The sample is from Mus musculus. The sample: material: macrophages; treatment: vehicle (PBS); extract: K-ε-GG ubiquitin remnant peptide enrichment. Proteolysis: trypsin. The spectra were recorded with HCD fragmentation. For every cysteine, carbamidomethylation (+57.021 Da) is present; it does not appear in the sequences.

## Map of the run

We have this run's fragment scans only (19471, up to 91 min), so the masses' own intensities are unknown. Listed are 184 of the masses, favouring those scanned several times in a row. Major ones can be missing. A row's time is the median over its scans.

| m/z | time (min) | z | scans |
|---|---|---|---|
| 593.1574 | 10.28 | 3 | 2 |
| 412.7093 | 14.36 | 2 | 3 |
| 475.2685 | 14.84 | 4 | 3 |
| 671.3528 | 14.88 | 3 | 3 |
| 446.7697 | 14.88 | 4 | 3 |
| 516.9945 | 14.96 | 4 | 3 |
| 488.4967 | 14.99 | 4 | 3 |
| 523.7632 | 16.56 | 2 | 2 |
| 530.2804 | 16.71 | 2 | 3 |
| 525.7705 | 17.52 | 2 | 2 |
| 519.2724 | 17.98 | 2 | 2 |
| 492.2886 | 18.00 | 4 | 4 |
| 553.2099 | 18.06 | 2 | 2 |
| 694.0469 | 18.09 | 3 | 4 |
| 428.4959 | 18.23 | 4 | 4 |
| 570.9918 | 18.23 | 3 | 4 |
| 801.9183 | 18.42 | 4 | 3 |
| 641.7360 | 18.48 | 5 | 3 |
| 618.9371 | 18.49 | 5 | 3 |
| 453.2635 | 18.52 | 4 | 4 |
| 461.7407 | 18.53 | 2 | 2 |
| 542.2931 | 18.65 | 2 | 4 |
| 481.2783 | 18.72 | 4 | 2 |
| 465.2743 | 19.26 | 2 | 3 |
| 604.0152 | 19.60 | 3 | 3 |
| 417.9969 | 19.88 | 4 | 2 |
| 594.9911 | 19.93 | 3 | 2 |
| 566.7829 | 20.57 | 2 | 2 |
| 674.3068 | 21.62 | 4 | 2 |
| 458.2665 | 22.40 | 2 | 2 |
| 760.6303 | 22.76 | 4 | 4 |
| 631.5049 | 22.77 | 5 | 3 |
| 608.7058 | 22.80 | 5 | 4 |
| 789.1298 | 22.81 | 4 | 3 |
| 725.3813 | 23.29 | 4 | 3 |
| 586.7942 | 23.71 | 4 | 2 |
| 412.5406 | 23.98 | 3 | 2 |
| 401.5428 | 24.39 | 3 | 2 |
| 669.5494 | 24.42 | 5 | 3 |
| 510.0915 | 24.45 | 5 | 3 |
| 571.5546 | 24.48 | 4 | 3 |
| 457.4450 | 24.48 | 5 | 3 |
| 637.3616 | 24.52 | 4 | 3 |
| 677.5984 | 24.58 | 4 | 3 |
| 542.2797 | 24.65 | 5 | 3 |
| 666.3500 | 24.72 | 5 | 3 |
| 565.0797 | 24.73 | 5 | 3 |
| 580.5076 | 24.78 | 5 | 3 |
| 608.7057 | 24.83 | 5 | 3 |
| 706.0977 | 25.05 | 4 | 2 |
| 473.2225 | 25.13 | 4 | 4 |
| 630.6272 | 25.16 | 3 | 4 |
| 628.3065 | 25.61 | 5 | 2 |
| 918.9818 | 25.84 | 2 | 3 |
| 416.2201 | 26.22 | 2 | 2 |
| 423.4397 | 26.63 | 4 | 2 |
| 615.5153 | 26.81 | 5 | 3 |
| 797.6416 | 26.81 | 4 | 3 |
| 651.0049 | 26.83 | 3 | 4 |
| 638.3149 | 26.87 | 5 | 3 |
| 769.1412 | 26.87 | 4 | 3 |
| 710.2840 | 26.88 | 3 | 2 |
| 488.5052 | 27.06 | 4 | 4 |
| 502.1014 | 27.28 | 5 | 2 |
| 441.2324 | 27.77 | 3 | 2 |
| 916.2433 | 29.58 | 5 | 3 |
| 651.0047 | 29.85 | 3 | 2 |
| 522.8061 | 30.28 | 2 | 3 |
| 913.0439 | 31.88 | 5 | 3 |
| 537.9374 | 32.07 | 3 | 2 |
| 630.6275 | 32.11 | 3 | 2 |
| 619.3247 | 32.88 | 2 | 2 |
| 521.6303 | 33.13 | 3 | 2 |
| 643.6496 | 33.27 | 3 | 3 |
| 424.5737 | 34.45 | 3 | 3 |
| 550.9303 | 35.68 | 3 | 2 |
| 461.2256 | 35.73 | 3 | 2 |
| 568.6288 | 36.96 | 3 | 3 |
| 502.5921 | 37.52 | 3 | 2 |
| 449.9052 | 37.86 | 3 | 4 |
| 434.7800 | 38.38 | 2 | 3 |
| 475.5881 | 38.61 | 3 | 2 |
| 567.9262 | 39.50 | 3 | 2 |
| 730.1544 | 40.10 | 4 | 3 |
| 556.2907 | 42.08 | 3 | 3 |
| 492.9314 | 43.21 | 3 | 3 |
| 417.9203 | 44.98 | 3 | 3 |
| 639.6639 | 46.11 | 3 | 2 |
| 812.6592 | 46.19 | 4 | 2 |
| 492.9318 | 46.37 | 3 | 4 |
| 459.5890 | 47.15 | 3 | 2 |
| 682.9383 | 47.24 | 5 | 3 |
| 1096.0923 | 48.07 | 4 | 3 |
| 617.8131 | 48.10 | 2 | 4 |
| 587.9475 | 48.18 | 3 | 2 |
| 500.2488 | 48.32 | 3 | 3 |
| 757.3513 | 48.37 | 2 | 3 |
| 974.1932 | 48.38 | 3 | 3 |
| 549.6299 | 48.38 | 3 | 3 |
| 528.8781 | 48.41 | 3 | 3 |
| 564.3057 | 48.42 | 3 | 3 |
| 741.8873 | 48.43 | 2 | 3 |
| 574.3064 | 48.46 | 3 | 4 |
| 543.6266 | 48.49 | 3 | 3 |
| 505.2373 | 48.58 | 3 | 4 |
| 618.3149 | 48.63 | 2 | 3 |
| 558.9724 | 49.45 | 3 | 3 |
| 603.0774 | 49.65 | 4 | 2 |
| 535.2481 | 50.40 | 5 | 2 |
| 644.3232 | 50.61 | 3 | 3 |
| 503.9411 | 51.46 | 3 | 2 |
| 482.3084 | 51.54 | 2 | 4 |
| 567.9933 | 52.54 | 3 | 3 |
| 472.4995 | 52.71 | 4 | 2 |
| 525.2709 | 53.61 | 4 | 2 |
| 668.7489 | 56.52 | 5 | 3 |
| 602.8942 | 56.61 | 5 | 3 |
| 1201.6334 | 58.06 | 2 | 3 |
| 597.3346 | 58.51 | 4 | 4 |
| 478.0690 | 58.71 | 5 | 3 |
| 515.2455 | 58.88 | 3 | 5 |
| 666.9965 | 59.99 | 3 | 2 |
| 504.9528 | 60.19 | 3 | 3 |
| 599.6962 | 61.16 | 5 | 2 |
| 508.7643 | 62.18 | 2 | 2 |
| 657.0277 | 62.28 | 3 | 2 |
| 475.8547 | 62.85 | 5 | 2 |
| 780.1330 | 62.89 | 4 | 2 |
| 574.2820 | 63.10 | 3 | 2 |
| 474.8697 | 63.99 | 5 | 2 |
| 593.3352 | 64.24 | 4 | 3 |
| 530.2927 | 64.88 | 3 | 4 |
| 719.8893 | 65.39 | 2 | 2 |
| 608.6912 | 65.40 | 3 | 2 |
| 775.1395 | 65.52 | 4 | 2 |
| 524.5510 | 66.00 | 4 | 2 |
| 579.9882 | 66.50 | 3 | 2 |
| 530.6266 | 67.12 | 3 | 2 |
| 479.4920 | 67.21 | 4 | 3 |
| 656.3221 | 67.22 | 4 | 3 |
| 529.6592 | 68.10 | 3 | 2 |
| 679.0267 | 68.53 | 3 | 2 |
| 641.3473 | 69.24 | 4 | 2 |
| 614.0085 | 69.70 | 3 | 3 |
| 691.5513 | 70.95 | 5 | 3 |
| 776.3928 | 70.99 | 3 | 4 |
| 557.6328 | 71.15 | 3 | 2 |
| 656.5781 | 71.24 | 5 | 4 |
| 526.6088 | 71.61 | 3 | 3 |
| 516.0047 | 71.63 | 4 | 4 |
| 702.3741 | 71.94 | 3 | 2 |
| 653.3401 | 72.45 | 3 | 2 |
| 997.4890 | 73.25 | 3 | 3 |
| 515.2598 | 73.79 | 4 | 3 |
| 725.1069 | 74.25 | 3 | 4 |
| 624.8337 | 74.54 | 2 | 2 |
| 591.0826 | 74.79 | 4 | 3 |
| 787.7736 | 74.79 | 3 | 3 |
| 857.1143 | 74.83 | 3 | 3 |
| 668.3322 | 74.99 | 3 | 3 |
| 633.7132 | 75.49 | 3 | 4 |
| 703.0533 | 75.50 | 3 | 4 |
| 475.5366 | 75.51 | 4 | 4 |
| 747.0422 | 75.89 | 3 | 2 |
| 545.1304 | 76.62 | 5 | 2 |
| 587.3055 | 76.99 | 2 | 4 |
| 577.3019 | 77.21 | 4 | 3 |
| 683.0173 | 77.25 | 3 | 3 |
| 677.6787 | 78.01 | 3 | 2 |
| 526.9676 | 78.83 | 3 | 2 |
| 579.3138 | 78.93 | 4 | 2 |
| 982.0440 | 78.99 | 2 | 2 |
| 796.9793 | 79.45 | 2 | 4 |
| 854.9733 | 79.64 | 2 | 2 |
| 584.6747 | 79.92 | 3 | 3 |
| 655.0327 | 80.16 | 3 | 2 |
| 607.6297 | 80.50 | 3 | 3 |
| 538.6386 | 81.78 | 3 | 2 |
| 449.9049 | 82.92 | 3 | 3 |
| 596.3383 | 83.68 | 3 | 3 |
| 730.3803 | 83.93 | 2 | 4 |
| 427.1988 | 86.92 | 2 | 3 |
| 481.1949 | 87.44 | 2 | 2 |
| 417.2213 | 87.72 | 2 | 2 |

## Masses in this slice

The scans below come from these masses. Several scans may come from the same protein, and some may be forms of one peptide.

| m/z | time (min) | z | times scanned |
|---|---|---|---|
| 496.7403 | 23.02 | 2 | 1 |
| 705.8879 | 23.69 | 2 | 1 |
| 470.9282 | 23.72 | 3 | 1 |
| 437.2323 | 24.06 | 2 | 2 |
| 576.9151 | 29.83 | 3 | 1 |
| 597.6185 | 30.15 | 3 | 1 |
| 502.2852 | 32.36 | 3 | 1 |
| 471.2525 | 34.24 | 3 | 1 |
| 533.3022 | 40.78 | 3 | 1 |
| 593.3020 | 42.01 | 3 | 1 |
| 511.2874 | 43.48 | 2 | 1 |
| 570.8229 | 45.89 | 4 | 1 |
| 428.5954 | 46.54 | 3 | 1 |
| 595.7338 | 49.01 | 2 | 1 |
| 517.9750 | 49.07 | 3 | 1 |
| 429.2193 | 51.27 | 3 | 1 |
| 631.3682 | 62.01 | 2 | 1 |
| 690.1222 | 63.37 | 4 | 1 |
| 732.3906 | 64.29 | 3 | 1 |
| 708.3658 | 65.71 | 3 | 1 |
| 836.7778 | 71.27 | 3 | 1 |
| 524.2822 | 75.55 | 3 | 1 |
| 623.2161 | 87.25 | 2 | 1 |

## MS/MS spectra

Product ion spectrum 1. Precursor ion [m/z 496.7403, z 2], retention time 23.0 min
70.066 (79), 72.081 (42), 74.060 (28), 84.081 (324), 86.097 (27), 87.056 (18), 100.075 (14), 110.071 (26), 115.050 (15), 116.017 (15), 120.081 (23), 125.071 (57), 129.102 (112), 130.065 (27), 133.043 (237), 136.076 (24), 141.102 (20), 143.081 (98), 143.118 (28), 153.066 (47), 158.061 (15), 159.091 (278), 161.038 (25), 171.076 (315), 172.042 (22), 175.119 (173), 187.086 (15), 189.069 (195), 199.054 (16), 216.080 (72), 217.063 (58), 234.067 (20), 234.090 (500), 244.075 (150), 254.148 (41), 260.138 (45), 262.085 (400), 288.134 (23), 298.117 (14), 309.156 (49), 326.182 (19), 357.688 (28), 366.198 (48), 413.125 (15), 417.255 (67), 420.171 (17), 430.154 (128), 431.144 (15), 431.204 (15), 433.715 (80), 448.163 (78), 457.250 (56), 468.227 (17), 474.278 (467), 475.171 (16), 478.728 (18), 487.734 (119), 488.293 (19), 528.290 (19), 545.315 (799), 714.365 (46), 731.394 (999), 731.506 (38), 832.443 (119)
Putative peptide: CTWGK(+114.04)AR (prob. 98%)
Explained peaks: [(731.394, "y5"), (545.315, "y4"), (234.090, "a2"), (262.085, "b2"), (159.091, "imm(W)"), (133.043, "a1"), (175.119, "y1"), (244.075, "b2-H2O"), (430.154, "b3-H2O"), (832.443, "y6"), (487.734, "p-H2O 2+"), (448.163, "b3"), (366.198, "y5 2+"), (714.365, "y5-NH3"), (260.138, "internal TW-CO"), (357.688, "y5-NH3 2+"), (74.060, "imm(T)"), (288.134, "internal TW"), (528.290, "y4-NH3"), (488.293, "y3"), (420.171, "a3")]

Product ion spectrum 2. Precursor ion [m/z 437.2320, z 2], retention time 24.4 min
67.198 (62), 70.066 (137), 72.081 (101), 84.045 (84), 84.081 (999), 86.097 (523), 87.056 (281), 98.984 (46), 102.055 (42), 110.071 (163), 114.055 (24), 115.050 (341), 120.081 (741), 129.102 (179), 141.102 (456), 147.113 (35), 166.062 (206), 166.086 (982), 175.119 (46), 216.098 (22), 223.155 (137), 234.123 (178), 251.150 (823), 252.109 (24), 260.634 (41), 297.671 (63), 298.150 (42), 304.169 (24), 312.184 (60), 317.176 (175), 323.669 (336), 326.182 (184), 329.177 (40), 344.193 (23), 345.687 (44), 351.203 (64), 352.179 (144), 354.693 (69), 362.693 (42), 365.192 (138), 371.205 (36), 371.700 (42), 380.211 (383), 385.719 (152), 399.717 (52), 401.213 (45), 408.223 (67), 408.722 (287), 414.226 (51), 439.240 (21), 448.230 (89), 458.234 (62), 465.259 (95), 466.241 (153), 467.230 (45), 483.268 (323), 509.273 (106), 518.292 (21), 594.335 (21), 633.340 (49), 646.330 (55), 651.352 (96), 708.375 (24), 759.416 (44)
Putative peptide: no peptide assigned

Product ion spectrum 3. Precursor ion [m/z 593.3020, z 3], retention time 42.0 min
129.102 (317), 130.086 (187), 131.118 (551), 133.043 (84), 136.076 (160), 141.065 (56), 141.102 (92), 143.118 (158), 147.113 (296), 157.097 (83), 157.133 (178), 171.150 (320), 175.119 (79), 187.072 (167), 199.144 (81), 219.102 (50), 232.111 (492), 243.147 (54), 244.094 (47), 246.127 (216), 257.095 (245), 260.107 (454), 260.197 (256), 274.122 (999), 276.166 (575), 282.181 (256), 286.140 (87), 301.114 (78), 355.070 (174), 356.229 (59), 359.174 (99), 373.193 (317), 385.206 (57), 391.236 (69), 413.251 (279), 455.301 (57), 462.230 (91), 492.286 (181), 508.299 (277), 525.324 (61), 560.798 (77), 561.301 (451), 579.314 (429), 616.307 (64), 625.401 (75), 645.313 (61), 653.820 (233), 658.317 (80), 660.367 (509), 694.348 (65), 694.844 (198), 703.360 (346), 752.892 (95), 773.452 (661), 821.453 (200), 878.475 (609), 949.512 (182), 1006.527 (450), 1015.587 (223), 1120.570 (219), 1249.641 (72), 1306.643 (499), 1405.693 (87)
Putative peptide: ICVVGENGAGK(+114.04)STMLK (prob. 99%)
Explained peaks: [(274.122, "b2"), (878.475, "y7"), (1306.643, "y12"), (232.111, "internal CV-CO"), (260.107, "internal CV"), (561.301, "y5-H2O"), (1006.527, "y9"), (579.314, "y5"), (703.360, "y13 2+"), (171.150, "internal VV-CO"), (373.193, "b3"), (129.102, "y1-H2O"), (147.113, "y1"), (260.197, "y2"), (653.820, "y12 2+"), (1120.570, "y10"), (246.127, "a2"), (821.453, "y6"), (694.844, "y13-NH3 2+"), (130.086, "y1-NH3"), (949.512, "y8"), (492.286, "y4"), (187.072, "internal GE"), (359.174, "internal CVV"), (752.892, "y14 2+"), (1405.693, "y13"), (286.140, "internal VGE"), (133.043, "imm(C(cam))"), (157.097, "internal VG"), (199.144, "internal VV"), (658.317, "b6"), (301.114, "internal GEN"), (560.798, "y10 2+"), (1249.641, "y11"), (391.236, "y3"), (694.348, "b13 2+"), (616.307, "y11-H2O 2+"), (645.313, "y12-NH3 2+"), (385.206, "internal VVGE"), (244.094, "internal EN")]

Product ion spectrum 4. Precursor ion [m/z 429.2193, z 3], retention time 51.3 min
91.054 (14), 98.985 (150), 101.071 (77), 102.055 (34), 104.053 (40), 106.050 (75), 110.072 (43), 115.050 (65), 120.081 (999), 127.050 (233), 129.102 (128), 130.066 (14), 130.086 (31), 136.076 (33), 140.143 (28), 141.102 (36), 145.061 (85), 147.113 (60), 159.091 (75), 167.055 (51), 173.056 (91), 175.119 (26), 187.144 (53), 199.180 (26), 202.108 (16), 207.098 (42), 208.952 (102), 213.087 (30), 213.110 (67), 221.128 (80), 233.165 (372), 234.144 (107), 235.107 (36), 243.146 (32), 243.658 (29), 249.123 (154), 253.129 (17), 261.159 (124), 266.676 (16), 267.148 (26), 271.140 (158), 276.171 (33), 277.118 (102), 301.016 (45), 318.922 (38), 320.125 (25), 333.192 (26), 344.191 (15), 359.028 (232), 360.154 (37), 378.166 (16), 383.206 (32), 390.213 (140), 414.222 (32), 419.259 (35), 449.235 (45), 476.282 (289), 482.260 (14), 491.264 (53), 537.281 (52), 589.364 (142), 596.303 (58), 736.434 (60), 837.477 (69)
Putative peptide: GDFETFIK(+114.04)SK (prob. 99%)
Explained peaks: [(120.081, "imm(F)"), (476.282, "y3"), (589.364, "y4"), (129.102, "y1-H2O"), (234.144, "y2"), (173.056, "b2"), (145.061, "a2"), (837.477, "y6"), (147.113, "y1"), (736.434, "y5"), (360.154, "internal FET-H2O"), (102.055, "imm(E)"), (130.086, "y1-NH3"), (320.125, "b3"), (378.166, "internal FET")]

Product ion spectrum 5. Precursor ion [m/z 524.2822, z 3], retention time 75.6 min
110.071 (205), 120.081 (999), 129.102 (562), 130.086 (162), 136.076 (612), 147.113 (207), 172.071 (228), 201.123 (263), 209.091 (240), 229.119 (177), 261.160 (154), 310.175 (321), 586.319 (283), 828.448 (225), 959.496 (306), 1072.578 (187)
Putative peptide: NGVDLLMK(+114.04)YIYK (prob. 99%)
Explained peaks: [(136.076, "imm(Y)"), (129.102, "y1-H2O"), (310.175, "y2"), (959.496, "y6"), (586.319, "y4"), (201.123, "internal DL-CO"), (172.071, "b2"), (828.448, "y5"), (147.113, "y1"), (1072.578, "y7"), (229.119, "internal DL"), (130.086, "y1-NH3")]

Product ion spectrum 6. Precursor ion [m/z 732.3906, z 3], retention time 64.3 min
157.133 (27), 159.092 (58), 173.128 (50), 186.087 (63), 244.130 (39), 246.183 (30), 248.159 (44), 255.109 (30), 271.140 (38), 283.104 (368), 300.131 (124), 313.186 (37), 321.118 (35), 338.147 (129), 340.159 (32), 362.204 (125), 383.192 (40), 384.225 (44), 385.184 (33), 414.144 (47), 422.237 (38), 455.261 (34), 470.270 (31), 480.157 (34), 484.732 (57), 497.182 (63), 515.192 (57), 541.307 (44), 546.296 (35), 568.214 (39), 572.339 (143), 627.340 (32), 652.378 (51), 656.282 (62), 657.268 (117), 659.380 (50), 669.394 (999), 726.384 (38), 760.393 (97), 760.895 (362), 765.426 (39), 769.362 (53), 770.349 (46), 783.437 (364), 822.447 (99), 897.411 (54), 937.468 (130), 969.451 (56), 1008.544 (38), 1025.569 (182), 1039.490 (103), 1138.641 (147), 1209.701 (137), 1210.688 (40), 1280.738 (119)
Putative peptide: QGNMTAALQAALK(+114.04)NPPINTK (prob. 99%)
Explained peaks: [(669.394, "y6"), (283.104, "b3-NH3"), (783.437, "y7"), (1025.569, "y8"), (1138.641, "y9"), (572.339, "y5"), (1209.701, "y10"), (362.204, "y3"), (300.131, "b3"), (1280.738, "y11"), (657.268, "b7-NH3"), (1039.490, "b11-H2O"), (186.087, "b2"), (656.282, "b7-H2O"), (515.192, "b5-NH3"), (969.451, "b10-NH3"), (897.411, "b9-H2O"), (769.362, "b8-H2O"), (652.378, "y6-NH3"), (414.144, "b4-NH3"), (770.349, "b8-NH3"), (384.225, "internal AALQ"), (248.159, "y2"), (541.307, "internal ALK(+114.04)N"), (244.130, "internal TAA"), (765.426, "y7-H2O"), (1008.544, "y8-NH3"), (726.384, "p-H2O 3+"), (422.237, "internal NPPI"), (271.140, "internal QAA"), (313.186, "internal ALQ"), (470.270, "internal LK(+114.04)N")]

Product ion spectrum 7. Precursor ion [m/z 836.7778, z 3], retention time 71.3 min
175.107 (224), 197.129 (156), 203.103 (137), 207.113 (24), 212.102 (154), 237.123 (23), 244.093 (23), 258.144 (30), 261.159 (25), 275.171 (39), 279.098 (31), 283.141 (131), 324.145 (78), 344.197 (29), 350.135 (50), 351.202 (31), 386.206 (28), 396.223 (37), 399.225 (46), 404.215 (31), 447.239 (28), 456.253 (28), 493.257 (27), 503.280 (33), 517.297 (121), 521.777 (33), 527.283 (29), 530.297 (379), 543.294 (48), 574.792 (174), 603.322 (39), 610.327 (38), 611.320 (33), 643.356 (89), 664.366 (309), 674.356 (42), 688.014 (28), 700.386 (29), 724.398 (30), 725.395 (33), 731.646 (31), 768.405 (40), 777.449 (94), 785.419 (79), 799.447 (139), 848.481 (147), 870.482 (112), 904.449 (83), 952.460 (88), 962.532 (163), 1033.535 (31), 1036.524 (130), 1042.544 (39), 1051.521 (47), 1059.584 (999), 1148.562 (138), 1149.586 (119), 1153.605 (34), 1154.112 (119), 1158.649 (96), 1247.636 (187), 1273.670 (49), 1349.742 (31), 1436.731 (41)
Putative peptide: none found

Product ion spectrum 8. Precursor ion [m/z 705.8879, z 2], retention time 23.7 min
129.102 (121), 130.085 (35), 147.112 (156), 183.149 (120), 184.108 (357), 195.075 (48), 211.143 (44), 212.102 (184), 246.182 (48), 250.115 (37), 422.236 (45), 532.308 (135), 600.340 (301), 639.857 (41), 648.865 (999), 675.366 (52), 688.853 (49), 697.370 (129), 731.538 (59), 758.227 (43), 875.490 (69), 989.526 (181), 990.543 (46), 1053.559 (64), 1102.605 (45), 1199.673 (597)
Putative peptide: NPPINTK(+114.04)SQAVK (prob. 99%)
Explained peaks: [(648.865, "y11 2+"), (1199.673, "y10"), (184.108, "a2"), (600.340, "y10 2+"), (212.102, "b2"), (989.526, "y8"), (147.112, "y1"), (532.308, "y5"), (697.370, "p-NH3 2+"), (129.102, "y1-H2O"), (183.149, "internal PI-CO"), (875.490, "y7"), (195.075, "b2-NH3"), (246.182, "y2"), (1102.605, "y9"), (422.236, "b4"), (211.143, "internal PI"), (639.857, "y11-H2O 2+"), (130.085, "y1-NH3")]

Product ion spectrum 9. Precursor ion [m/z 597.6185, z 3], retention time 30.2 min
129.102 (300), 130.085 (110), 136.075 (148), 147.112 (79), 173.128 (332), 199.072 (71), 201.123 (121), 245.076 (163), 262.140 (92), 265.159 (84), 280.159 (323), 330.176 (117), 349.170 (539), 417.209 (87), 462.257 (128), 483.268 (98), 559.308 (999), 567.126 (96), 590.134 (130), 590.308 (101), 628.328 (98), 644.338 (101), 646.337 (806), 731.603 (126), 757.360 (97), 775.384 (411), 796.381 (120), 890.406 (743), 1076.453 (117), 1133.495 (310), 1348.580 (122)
Putative peptide: LSK(+114.04)SQGGEDESPLSDK (prob. 99%)
Explained peaks: [(559.308, "y5"), (646.337, "y6"), (890.406, "y8"), (349.170, "y3"), (775.384, "y7"), (173.128, "a2"), (280.159, "y5 2+"), (1133.495, "y11"), (129.102, "y1-H2O"), (245.076, "internal ED"), (462.257, "y4"), (1348.580, "y13"), (201.123, "b2"), (1076.453, "y10"), (330.176, "internal SK(+114.04)"), (130.085, "y1-NH3"), (628.328, "y6-H2O"), (757.360, "y7-H2O"), (262.140, "y2"), (417.209, "internal SK(+114.04)S"), (147.112, "y1")]

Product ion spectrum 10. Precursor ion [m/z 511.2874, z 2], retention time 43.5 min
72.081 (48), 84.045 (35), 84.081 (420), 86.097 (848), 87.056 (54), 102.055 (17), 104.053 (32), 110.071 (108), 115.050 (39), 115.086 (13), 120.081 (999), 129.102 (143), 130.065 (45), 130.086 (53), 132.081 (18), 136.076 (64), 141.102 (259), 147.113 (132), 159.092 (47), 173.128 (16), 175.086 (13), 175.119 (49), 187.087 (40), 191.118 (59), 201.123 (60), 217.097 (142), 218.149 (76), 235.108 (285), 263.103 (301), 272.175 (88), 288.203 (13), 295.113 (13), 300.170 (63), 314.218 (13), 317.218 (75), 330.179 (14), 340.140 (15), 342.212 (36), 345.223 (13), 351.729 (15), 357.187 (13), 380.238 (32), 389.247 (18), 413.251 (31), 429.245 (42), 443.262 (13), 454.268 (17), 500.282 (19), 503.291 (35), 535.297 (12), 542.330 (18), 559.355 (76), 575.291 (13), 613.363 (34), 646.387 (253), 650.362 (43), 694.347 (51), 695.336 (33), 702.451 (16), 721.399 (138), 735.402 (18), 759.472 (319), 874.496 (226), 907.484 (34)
Putative peptide: not identified

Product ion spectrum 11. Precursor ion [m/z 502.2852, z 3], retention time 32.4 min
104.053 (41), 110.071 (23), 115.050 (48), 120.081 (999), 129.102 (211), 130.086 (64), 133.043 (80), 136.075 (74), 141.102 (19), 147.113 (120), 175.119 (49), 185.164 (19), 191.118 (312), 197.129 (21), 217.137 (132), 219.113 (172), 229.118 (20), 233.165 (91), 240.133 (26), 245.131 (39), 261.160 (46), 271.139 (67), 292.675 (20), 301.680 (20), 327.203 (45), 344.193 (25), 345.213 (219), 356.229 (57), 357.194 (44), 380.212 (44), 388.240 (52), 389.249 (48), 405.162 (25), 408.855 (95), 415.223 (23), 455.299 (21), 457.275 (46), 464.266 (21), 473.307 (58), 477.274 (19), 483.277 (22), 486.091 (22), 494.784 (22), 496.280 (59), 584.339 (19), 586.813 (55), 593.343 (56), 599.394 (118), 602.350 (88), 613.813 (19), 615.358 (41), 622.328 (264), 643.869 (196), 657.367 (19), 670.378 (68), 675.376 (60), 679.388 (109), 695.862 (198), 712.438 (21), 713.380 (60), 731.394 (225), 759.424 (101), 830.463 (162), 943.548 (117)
Putative peptide: FATK(+114.04)LVEEKPTK (prob. 99%)
Explained peaks: [(120.081, "imm(F)"), (191.118, "a2"), (731.394, "y6"), (345.213, "y3"), (129.102, "y1-H2O"), (643.869, "y10 2+"), (219.113, "b2"), (830.463, "y7"), (147.113, "y1"), (943.548, "y8"), (679.388, "y11 2+"), (602.350, "y5"), (670.378, "y11-H2O 2+"), (130.086, "y1-NH3"), (675.376, "b5"), (713.380, "y6-H2O"), (496.280, "p-H2O 3+"), (473.307, "y4"), (356.229, "internal K(+114.04)L"), (593.343, "y9 2+"), (457.275, "internal TK(+114.04)L"), (327.203, "y3-H2O"), (357.194, "y6-H2O 2+"), (344.193, "internal TK(+114.04)"), (455.299, "y4-H2O"), (292.675, "y5-H2O 2+"), (301.680, "y5 2+"), (229.118, "internal VE"), (657.367, "b5-H2O"), (584.339, "y5-H2O")]

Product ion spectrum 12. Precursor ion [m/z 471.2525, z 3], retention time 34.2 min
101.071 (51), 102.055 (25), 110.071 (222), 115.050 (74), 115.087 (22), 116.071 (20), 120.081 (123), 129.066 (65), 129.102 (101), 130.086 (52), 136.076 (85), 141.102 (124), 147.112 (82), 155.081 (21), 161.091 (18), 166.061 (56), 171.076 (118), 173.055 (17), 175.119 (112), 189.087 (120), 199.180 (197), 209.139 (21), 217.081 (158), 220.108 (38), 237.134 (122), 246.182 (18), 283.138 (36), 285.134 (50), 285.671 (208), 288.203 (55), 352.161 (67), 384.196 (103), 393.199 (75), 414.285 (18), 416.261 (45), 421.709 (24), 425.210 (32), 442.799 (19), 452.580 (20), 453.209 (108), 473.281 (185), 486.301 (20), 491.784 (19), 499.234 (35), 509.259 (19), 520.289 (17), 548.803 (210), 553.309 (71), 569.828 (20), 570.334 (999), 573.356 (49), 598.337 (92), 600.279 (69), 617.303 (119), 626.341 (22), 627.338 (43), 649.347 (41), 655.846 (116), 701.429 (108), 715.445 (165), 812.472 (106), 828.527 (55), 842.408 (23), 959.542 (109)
Putative peptide: TDVHFK(+114.04)PGQIR (prob. 99%)
Explained peaks: [(570.334, "y5"), (110.071, "imm(H)"), (548.803, "y8 2+"), (285.671, "y5 2+"), (473.281, "y4"), (217.081, "b2"), (120.081, "imm(F)"), (237.134, "internal VH"), (189.087, "a2"), (655.846, "y10 2+"), (175.119, "y1"), (959.542, "y7"), (453.209, "b4"), (812.472, "y6"), (598.337, "y9 2+"), (553.309, "y5-NH3"), (600.279, "b5"), (352.161, "internal DVH"), (288.203, "y2"), (101.071, "imm(Q)"), (285.134, "internal HF"), (416.261, "y3"), (283.138, "internal PGQ"), (425.210, "a4"), (421.709, "b6 2+"), (842.408, "b6"), (626.341, "internal VHFK(+114.04)"), (209.139, "internal VH-CO"), (155.081, "internal PG")]

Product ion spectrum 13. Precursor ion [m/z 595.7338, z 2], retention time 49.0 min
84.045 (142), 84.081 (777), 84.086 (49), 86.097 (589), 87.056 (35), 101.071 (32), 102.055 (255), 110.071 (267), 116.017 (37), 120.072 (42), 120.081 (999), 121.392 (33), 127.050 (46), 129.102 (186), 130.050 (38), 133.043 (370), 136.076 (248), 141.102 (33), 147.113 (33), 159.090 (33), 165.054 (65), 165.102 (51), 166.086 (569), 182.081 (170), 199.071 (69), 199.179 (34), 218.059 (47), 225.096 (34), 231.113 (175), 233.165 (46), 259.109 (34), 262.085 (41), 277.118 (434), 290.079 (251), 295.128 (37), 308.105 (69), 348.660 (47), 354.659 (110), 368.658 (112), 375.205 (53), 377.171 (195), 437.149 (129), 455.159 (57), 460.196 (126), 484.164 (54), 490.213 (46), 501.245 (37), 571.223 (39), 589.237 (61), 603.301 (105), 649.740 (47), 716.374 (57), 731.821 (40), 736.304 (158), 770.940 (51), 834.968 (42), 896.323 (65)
Putative peptide: CGK(+114.04)EFCEF (prob. 99%)
Explained peaks: [(120.081, "imm(F)"), (166.086, "y1"), (277.118, "y2-H2O"), (133.043, "a1"), (102.055, "imm(E)"), (290.079, "internal CE"), (736.304, "b5"), (84.045, "imm(E-H2O)"), (437.149, "y3-H2O"), (460.196, "b3"), (368.658, "b5 2+"), (308.105, "internal FC"), (589.237, "b4"), (455.159, "y3"), (218.059, "b2"), (262.085, "internal CE-CO"), (571.223, "b4-H2O"), (295.128, "y2")]

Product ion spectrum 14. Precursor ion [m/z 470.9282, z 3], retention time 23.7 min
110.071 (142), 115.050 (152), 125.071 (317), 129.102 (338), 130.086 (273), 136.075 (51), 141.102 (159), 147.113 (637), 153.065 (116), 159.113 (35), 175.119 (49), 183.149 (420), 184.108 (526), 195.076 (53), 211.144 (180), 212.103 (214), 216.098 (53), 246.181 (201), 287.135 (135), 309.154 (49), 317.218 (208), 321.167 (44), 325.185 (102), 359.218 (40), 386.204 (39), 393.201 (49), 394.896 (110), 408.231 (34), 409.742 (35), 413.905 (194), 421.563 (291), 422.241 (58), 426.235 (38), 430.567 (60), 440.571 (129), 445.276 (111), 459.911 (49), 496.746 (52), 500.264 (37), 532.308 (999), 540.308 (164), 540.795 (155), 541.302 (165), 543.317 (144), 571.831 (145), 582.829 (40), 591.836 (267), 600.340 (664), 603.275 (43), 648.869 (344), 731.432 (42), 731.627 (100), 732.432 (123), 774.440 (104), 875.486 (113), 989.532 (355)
Same neutral mass as scan 8, in a different charge state and at about the same time. Shared peaks include scan 8's b4, y1, y2, y5, y7, y8, y10 2+ and y11 2+.
Putative peptide: NPPINTK(+114.04)SQAVK (prob. 99%)
Explained peaks: [(532.308, "y5"), (600.340, "y10 2+"), (147.113, "y1"), (184.108, "a2"), (183.149, "internal PI-CO"), (989.532, "y8"), (648.869, "y11 2+"), (129.102, "y1-H2O"), (130.086, "y1-NH3"), (591.836, "y10-NH3 2+"), (212.103, "b2"), (317.218, "y3"), (246.181, "y2"), (211.144, "internal PI"), (287.135, "internal SQA"), (875.486, "y7"), (445.276, "y4"), (774.440, "y6"), (325.185, "internal PIN"), (422.241, "b4"), (195.076, "b2-NH3"), (216.098, "internal NT"), (309.154, "b3"), (386.204, "internal SQAV"), (426.235, "internal PINT"), (159.113, "y3 2+")]

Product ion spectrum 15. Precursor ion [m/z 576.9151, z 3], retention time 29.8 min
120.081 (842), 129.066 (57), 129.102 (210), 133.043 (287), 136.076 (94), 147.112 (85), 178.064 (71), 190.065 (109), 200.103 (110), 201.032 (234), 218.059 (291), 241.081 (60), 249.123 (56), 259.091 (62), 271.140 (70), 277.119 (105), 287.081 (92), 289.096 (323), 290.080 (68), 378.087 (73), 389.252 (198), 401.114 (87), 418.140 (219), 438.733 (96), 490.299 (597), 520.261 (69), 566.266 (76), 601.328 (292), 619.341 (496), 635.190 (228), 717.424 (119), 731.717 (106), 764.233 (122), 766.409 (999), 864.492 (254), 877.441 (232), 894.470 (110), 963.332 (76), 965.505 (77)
Putative peptide: GCCQEEAQFETK(+114.04)K (prob. 99%)
Explained peaks: [(766.409, "y5"), (120.081, "imm(F)"), (490.299, "y3"), (619.341, "y4"), (289.096, "internal CQ"), (601.328, "y4-H2O"), (218.059, "b2"), (133.043, "imm(C(cam))"), (877.441, "y6-NH3"), (635.190, "b5"), (418.140, "internal CQE"), (129.102, "y1-H2O"), (389.252, "y2"), (764.233, "b6"), (894.470, "y6"), (200.103, "internal AQ"), (190.065, "a2"), (277.119, "internal FE"), (438.733, "y6-H2O 2+"), (147.112, "y1"), (965.505, "y7"), (963.332, "b8"), (378.087, "b3"), (259.091, "internal EE"), (241.081, "internal EE-H2O"), (249.123, "internal FE-CO")]

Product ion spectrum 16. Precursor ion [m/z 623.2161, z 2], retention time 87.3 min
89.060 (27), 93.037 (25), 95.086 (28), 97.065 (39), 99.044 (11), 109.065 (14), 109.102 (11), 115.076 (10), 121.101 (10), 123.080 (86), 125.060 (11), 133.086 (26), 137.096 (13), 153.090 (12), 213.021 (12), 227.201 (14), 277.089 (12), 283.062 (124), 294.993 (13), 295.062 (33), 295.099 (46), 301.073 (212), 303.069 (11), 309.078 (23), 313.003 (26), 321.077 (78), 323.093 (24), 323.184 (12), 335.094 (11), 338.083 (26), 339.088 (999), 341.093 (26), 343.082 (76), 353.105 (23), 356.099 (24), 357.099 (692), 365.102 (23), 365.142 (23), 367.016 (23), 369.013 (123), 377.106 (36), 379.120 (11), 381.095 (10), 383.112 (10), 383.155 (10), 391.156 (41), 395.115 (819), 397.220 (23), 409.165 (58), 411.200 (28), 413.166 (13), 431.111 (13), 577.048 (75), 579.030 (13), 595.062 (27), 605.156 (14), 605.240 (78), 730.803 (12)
Putative peptide: none found

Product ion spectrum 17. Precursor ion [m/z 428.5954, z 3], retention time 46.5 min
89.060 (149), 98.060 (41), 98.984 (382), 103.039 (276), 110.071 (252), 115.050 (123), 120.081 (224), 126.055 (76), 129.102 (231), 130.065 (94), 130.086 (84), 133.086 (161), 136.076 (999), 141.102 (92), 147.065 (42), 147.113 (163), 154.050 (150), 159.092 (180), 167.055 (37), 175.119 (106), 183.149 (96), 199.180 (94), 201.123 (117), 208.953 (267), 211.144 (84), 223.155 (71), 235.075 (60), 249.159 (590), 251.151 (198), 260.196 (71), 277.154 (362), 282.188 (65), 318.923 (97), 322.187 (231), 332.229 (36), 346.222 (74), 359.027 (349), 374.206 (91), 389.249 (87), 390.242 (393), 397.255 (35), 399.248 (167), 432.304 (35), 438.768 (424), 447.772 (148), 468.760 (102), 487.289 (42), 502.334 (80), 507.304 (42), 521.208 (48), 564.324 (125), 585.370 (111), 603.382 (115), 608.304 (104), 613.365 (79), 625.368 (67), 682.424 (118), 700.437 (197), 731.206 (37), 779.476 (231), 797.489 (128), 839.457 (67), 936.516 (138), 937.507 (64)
Putative peptide: YLIPPPTK(+114.04)IK (prob. 99%)
Explained peaks: [(136.076, "imm(Y)"), (249.159, "a2"), (438.768, "y7-H2O 2+"), (390.242, "b3"), (277.154, "b2"), (779.476, "y6-H2O"), (129.102, "y1-H2O"), (700.437, "y5"), (399.248, "y6 2+"), (147.113, "y1"), (447.772, "y7 2+"), (797.489, "y6"), (682.424, "y5-H2O"), (603.382, "y4"), (585.370, "y4-H2O"), (183.149, "internal IP-CO"), (211.144, "internal IP"), (130.086, "y1-NH3"), (502.334, "y3"), (260.196, "y2"), (487.289, "b4")]

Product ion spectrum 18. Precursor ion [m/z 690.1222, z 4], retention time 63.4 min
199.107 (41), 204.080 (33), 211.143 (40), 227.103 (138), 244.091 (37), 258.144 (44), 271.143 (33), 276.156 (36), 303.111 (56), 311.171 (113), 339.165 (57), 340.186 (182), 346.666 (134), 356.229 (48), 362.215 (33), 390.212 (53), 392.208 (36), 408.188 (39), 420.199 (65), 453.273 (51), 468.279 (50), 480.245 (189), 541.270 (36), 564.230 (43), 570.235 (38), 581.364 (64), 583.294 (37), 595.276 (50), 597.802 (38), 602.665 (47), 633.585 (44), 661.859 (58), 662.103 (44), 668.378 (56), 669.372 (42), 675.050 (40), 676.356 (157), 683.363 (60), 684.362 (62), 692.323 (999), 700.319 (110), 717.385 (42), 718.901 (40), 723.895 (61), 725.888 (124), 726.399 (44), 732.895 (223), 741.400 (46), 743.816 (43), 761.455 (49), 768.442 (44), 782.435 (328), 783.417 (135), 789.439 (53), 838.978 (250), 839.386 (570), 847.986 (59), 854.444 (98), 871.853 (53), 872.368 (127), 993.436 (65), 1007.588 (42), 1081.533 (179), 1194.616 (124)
Putative peptide: LPELKPVDKESEVVLK(+114.04)FPDGFEK (prob. 99%)
Explained peaks: [(692.323, "y6"), (839.386, "y7"), (782.435, "b14 2+"), (838.978, "b15 2+"), (732.895, "b13 2+"), (480.245, "y4"), (340.186, "b3"), (1081.533, "y8"), (227.103, "internal PE"), (346.666, "y6 2+"), (1194.616, "y9"), (420.199, "y7 2+"), (581.364, "b5"), (723.895, "b13-H2O 2+"), (683.363, "b12 2+"), (390.212, "internal K(+114.04)F"), (453.273, "b4"), (468.279, "internal PELK"), (595.276, "y5"), (356.229, "internal LK(+114.04)"), (258.144, "y2-H2O"), (199.107, "internal PE-CO"), (211.143, "b2"), (597.802, "y9 2+"), (276.156, "y2"), (541.270, "y8 2+"), (362.215, "internal K(+114.04)F-CO")]

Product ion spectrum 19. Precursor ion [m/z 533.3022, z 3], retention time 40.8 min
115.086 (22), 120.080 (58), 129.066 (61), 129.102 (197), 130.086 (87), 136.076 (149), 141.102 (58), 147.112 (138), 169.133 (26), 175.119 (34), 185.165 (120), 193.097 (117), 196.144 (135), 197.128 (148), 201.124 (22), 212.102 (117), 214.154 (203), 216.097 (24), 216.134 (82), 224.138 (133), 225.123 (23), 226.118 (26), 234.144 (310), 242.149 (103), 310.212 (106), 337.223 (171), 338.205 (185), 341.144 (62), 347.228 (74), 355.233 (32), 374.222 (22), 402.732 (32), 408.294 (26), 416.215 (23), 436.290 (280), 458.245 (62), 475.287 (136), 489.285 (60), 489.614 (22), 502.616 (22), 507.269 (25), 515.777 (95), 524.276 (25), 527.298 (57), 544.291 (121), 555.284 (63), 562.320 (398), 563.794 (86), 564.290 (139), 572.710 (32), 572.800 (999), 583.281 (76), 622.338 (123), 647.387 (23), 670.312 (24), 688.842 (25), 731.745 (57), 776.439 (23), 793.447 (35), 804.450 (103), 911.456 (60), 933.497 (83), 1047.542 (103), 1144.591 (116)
Putative peptide: QLIVPNEK(+114.04)SGALSK (prob. 99%)
Explained peaks: [(572.800, "y10 2+"), (562.320, "y6"), (234.144, "y2"), (436.290, "b4-H2O"), (214.154, "a2"), (129.102, "y1-H2O"), (338.205, "b3-NH3"), (337.223, "b3-H2O"), (197.128, "internal VP"), (564.290, "y10-NH3 2+"), (147.112, "y1"), (475.287, "y5"), (224.138, "b2-H2O"), (622.338, "y11 2+"), (212.102, "internal PN"), (1144.591, "y10"), (310.212, "internal IVP"), (242.149, "b2"), (1047.542, "y9"), (804.450, "y7"), (130.086, "y1-NH3"), (563.794, "y10-H2O 2+"), (933.497, "y8"), (216.134, "y2-H2O"), (583.281, "internal PNEK(+114.04)"), (347.228, "y3"), (458.245, "y8-H2O 2+"), (341.144, "internal PNE"), (129.066, "internal GA"), (527.298, "p-H2O 3+"), (355.233, "b3"), (402.732, "y7 2+"), (169.133, "internal VP-CO"), (524.276, "y9 2+"), (216.097, "internal SGA"), (670.312, "internal PNEK(+114.04)S"), (647.387, "b6-H2O"), (225.123, "b2-NH3"), (201.124, "y4-NH3 2+")]

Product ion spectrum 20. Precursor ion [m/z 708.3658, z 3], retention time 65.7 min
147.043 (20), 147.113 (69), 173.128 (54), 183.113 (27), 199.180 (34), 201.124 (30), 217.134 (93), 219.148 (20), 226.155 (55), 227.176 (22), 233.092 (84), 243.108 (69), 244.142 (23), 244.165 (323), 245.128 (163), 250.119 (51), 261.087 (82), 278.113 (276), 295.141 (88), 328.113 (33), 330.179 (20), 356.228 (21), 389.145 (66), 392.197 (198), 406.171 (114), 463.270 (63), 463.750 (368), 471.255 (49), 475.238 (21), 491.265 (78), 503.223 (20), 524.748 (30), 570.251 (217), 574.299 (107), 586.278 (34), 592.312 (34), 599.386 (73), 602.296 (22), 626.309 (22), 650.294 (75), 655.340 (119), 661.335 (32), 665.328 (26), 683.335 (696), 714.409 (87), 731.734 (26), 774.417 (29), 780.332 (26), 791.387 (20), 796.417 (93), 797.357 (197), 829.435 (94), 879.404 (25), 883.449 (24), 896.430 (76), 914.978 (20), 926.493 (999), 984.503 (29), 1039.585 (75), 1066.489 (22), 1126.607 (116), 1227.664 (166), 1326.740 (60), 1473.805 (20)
Putative peptide: YNQPFFVTSLPDDK(+114.04)IPK (prob. 99%)
Explained peaks: [(926.493, "y7"), (683.335, "internal PDDK(+114.04)I"), (463.750, "y7 2+"), (244.165, "y2"), (278.113, "b2"), (570.251, "internal PDDK(+114.04)"), (392.197, "internal PFF"), (797.357, "b6"), (1227.664, "y10"), (245.128, "internal PF"), (1126.607, "y9"), (406.171, "b3"), (829.435, "y6"), (217.134, "internal PF-CO"), (295.141, "internal FF"), (714.409, "y5"), (261.087, "b2-NH3"), (491.265, "internal PFFV"), (896.430, "b7"), (1039.585, "y8"), (650.294, "b5"), (599.386, "y4"), (147.113, "y1"), (243.108, "internal NQ"), (389.145, "b3-NH3"), (1326.740, "y11"), (226.155, "y2-H2O"), (173.128, "internal VT-CO"), (250.119, "a2"), (471.255, "internal DK(+114.04)I"), (586.278, "internal DDK(+114.04)I"), (592.312, "internal PFFVT"), (328.113, "internal PDD"), (201.124, "internal VT"), (183.113, "internal VT-H2O"), (780.332, "b6-NH3"), (879.404, "b7-NH3"), (1066.489, "b9-H2O"), (356.228, "internal K(+114.04)I"), (503.223, "b4"), (1473.805, "y12"), (914.978, "y15-NH3 2+")]

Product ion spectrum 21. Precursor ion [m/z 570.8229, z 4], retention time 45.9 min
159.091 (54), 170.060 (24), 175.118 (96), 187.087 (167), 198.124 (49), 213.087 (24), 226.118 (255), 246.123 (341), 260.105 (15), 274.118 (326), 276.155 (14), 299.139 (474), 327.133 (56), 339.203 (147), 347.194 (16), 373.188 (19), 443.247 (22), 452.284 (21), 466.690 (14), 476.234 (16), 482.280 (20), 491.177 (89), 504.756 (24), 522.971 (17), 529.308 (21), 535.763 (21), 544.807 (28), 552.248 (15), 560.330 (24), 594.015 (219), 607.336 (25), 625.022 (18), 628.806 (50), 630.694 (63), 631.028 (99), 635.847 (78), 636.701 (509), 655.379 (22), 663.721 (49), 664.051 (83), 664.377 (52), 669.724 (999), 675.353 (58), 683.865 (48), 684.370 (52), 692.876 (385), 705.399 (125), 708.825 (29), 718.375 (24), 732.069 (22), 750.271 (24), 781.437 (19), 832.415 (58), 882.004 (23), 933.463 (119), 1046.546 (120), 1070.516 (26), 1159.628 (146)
Putative peptide: SWVQTLRPVNAK(+114.04)TRPLGSR (prob. 80%); alternatively another sequence or form (prob. 20%)
Explained peaks: [(669.724, "y17 3+"), (636.701, "y16 3+"), (246.123, "a2"), (274.118, "b2"), (594.015, "y15 3+"), (705.399, "y12 2+"), (175.118, "y1"), (159.091, "imm(W)"), (607.336, "y10 2+"), (560.330, "y14 3+"), (882.004, "y15-NH3 2+"), (529.308, "y5"), (373.188, "b3")]

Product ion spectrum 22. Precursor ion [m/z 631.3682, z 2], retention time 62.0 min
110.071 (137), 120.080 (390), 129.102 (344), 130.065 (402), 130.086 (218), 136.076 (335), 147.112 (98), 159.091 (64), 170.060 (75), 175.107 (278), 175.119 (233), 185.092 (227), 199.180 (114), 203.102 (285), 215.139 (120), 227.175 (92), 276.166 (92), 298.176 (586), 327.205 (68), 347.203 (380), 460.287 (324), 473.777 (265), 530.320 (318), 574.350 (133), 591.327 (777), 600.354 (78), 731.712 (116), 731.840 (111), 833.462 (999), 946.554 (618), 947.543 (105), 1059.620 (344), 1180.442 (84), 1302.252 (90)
Putative peptide: TTLLK(+114.04)MLATR (prob. 99%)
Explained peaks: [(833.462, "y6"), (591.327, "y5"), (946.554, "y7"), (298.176, "b3-H2O"), (347.203, "y3"), (460.287, "y4"), (530.320, "y8 2+"), (203.102, "b2"), (175.107, "a2"), (473.777, "y7 2+"), (175.119, "y1"), (185.092, "b2-H2O"), (215.139, "internal TL"), (199.180, "internal LL-CO"), (227.175, "internal LL"), (276.166, "y2"), (600.354, "internal LLK(+114.04)M"), (327.205, "b5-H2O 2+")]

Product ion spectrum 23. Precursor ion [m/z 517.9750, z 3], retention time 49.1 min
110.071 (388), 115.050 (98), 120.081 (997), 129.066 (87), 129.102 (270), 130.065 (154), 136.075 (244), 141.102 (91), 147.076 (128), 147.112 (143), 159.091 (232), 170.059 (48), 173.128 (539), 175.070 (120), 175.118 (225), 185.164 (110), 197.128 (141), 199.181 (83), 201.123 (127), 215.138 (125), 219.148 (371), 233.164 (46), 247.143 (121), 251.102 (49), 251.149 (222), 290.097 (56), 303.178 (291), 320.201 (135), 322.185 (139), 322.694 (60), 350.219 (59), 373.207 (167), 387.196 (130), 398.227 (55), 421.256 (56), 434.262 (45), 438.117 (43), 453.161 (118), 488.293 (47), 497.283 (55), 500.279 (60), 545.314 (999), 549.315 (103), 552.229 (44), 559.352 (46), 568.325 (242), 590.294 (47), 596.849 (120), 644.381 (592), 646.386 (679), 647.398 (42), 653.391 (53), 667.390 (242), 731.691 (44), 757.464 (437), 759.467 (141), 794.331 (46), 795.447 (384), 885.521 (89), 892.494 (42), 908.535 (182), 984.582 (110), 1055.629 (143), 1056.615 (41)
Putative peptide: FVLHAVQLVK(+114.04)QR (prob. 99%)
Explained peaks: [(545.314, "y3"), (120.081, "imm(F)"), (644.381, "y4"), (757.464, "y5"), (110.071, "imm(H)"), (795.447, "b7"), (219.148, "a2"), (303.178, "y2"), (667.390, "b6"), (568.325, "b5"), (175.118, "y1"), (251.149, "internal LH"), (908.535, "b8"), (1055.629, "y8"), (322.185, "internal LHA"), (247.143, "b2"), (596.849, "y9 2+"), (984.582, "y7"), (885.521, "y6"), (322.694, "y4 2+"), (350.219, "internal VLH"), (421.256, "internal VLHA"), (497.283, "b4"), (398.227, "b7 2+"), (653.391, "y10 2+")]

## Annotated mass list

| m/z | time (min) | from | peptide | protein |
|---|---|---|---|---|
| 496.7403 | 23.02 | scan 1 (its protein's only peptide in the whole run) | CTWGK(+114.04)AR | Magix (rests on one peptide) |
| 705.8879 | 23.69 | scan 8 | NPPINTK(+114.04)SQAVK | Arpc5 |
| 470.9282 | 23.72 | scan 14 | NPPINTK(+114.04)SQAVK | Arpc5 |
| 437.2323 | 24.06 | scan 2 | not assigned | - |
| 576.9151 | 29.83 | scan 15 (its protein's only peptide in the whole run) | GCCQEEAQFETK(+114.04)K | Selenof (rests on one peptide) |
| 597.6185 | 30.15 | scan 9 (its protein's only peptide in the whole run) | LSK(+114.04)SQGGEDESPLSDK | Maf1 (rests on one peptide) |
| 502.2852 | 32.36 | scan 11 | FATK(+114.04)LVEEKPTK | Tpp2 |
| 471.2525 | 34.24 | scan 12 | TDVHFK(+114.04)PGQIR | Tpp2 |
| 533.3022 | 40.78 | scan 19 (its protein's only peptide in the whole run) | QLIVPNEK(+114.04)SGALSK | Ap3b1 (rests on one peptide) |
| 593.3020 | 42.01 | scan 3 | ICVVGENGAGK(+114.04)STMLK | Abcf3 |
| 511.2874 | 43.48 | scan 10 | not assigned | - |
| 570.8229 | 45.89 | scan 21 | SWVQTLRPVNAK(+114.04)TRPLGSR (uncertain) | Tpp2, if the peptide is right |
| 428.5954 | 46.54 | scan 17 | YLIPPPTK(+114.04)IK | Tpp2 |
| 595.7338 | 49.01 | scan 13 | CGK(+114.04)EFCEF | Prkacb |
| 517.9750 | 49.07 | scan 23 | FVLHAVQLVK(+114.04)QR | Tpp2 |
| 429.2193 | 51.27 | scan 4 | GDFETFIK(+114.04)SK | Abcf3 |
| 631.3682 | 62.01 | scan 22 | TTLLK(+114.04)MLATR | Abcf3 |
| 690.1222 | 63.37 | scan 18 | LPELKPVDKESEVVLK(+114.04)FPDGFEK | Abcf3 |
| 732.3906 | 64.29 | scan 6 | QGNMTAALQAALK(+114.04)NPPINTK | Arpc5 |
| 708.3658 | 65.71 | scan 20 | YNQPFFVTSLPDDK(+114.04)IPK | Tpp2 |
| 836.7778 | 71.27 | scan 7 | not assigned | - |
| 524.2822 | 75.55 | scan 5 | NGVDLLMK(+114.04)YIYK | Arpc5 |
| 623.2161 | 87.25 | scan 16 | not assigned | - |

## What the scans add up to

- Scans 3, 4, 18 and 22: 4 peptides of ATP-binding cassette sub-family F member 3 (Abcf3, Q8K268). These scans cover residues 217-226, 407-416, 464-486 and 521-536 of its 709 residues.
- Scans 5, 6, 8 and 14: 3 peptides of Actin-related protein 2/3 complex subunit 5 (Arpc5, Q9CPW4). These scans cover residues 48-72 and 101-112 of its 151 residues.
- Scans 11, 12, 17, 20 and 23: 5 peptides of Tripeptidyl-peptidase 2 (Tpp2, Q64514). These scans cover residues 650-660, 688-699, 945-961, 1005-1014 and 1214-1225 of its 1262 residues. Scan 21 may belong here too.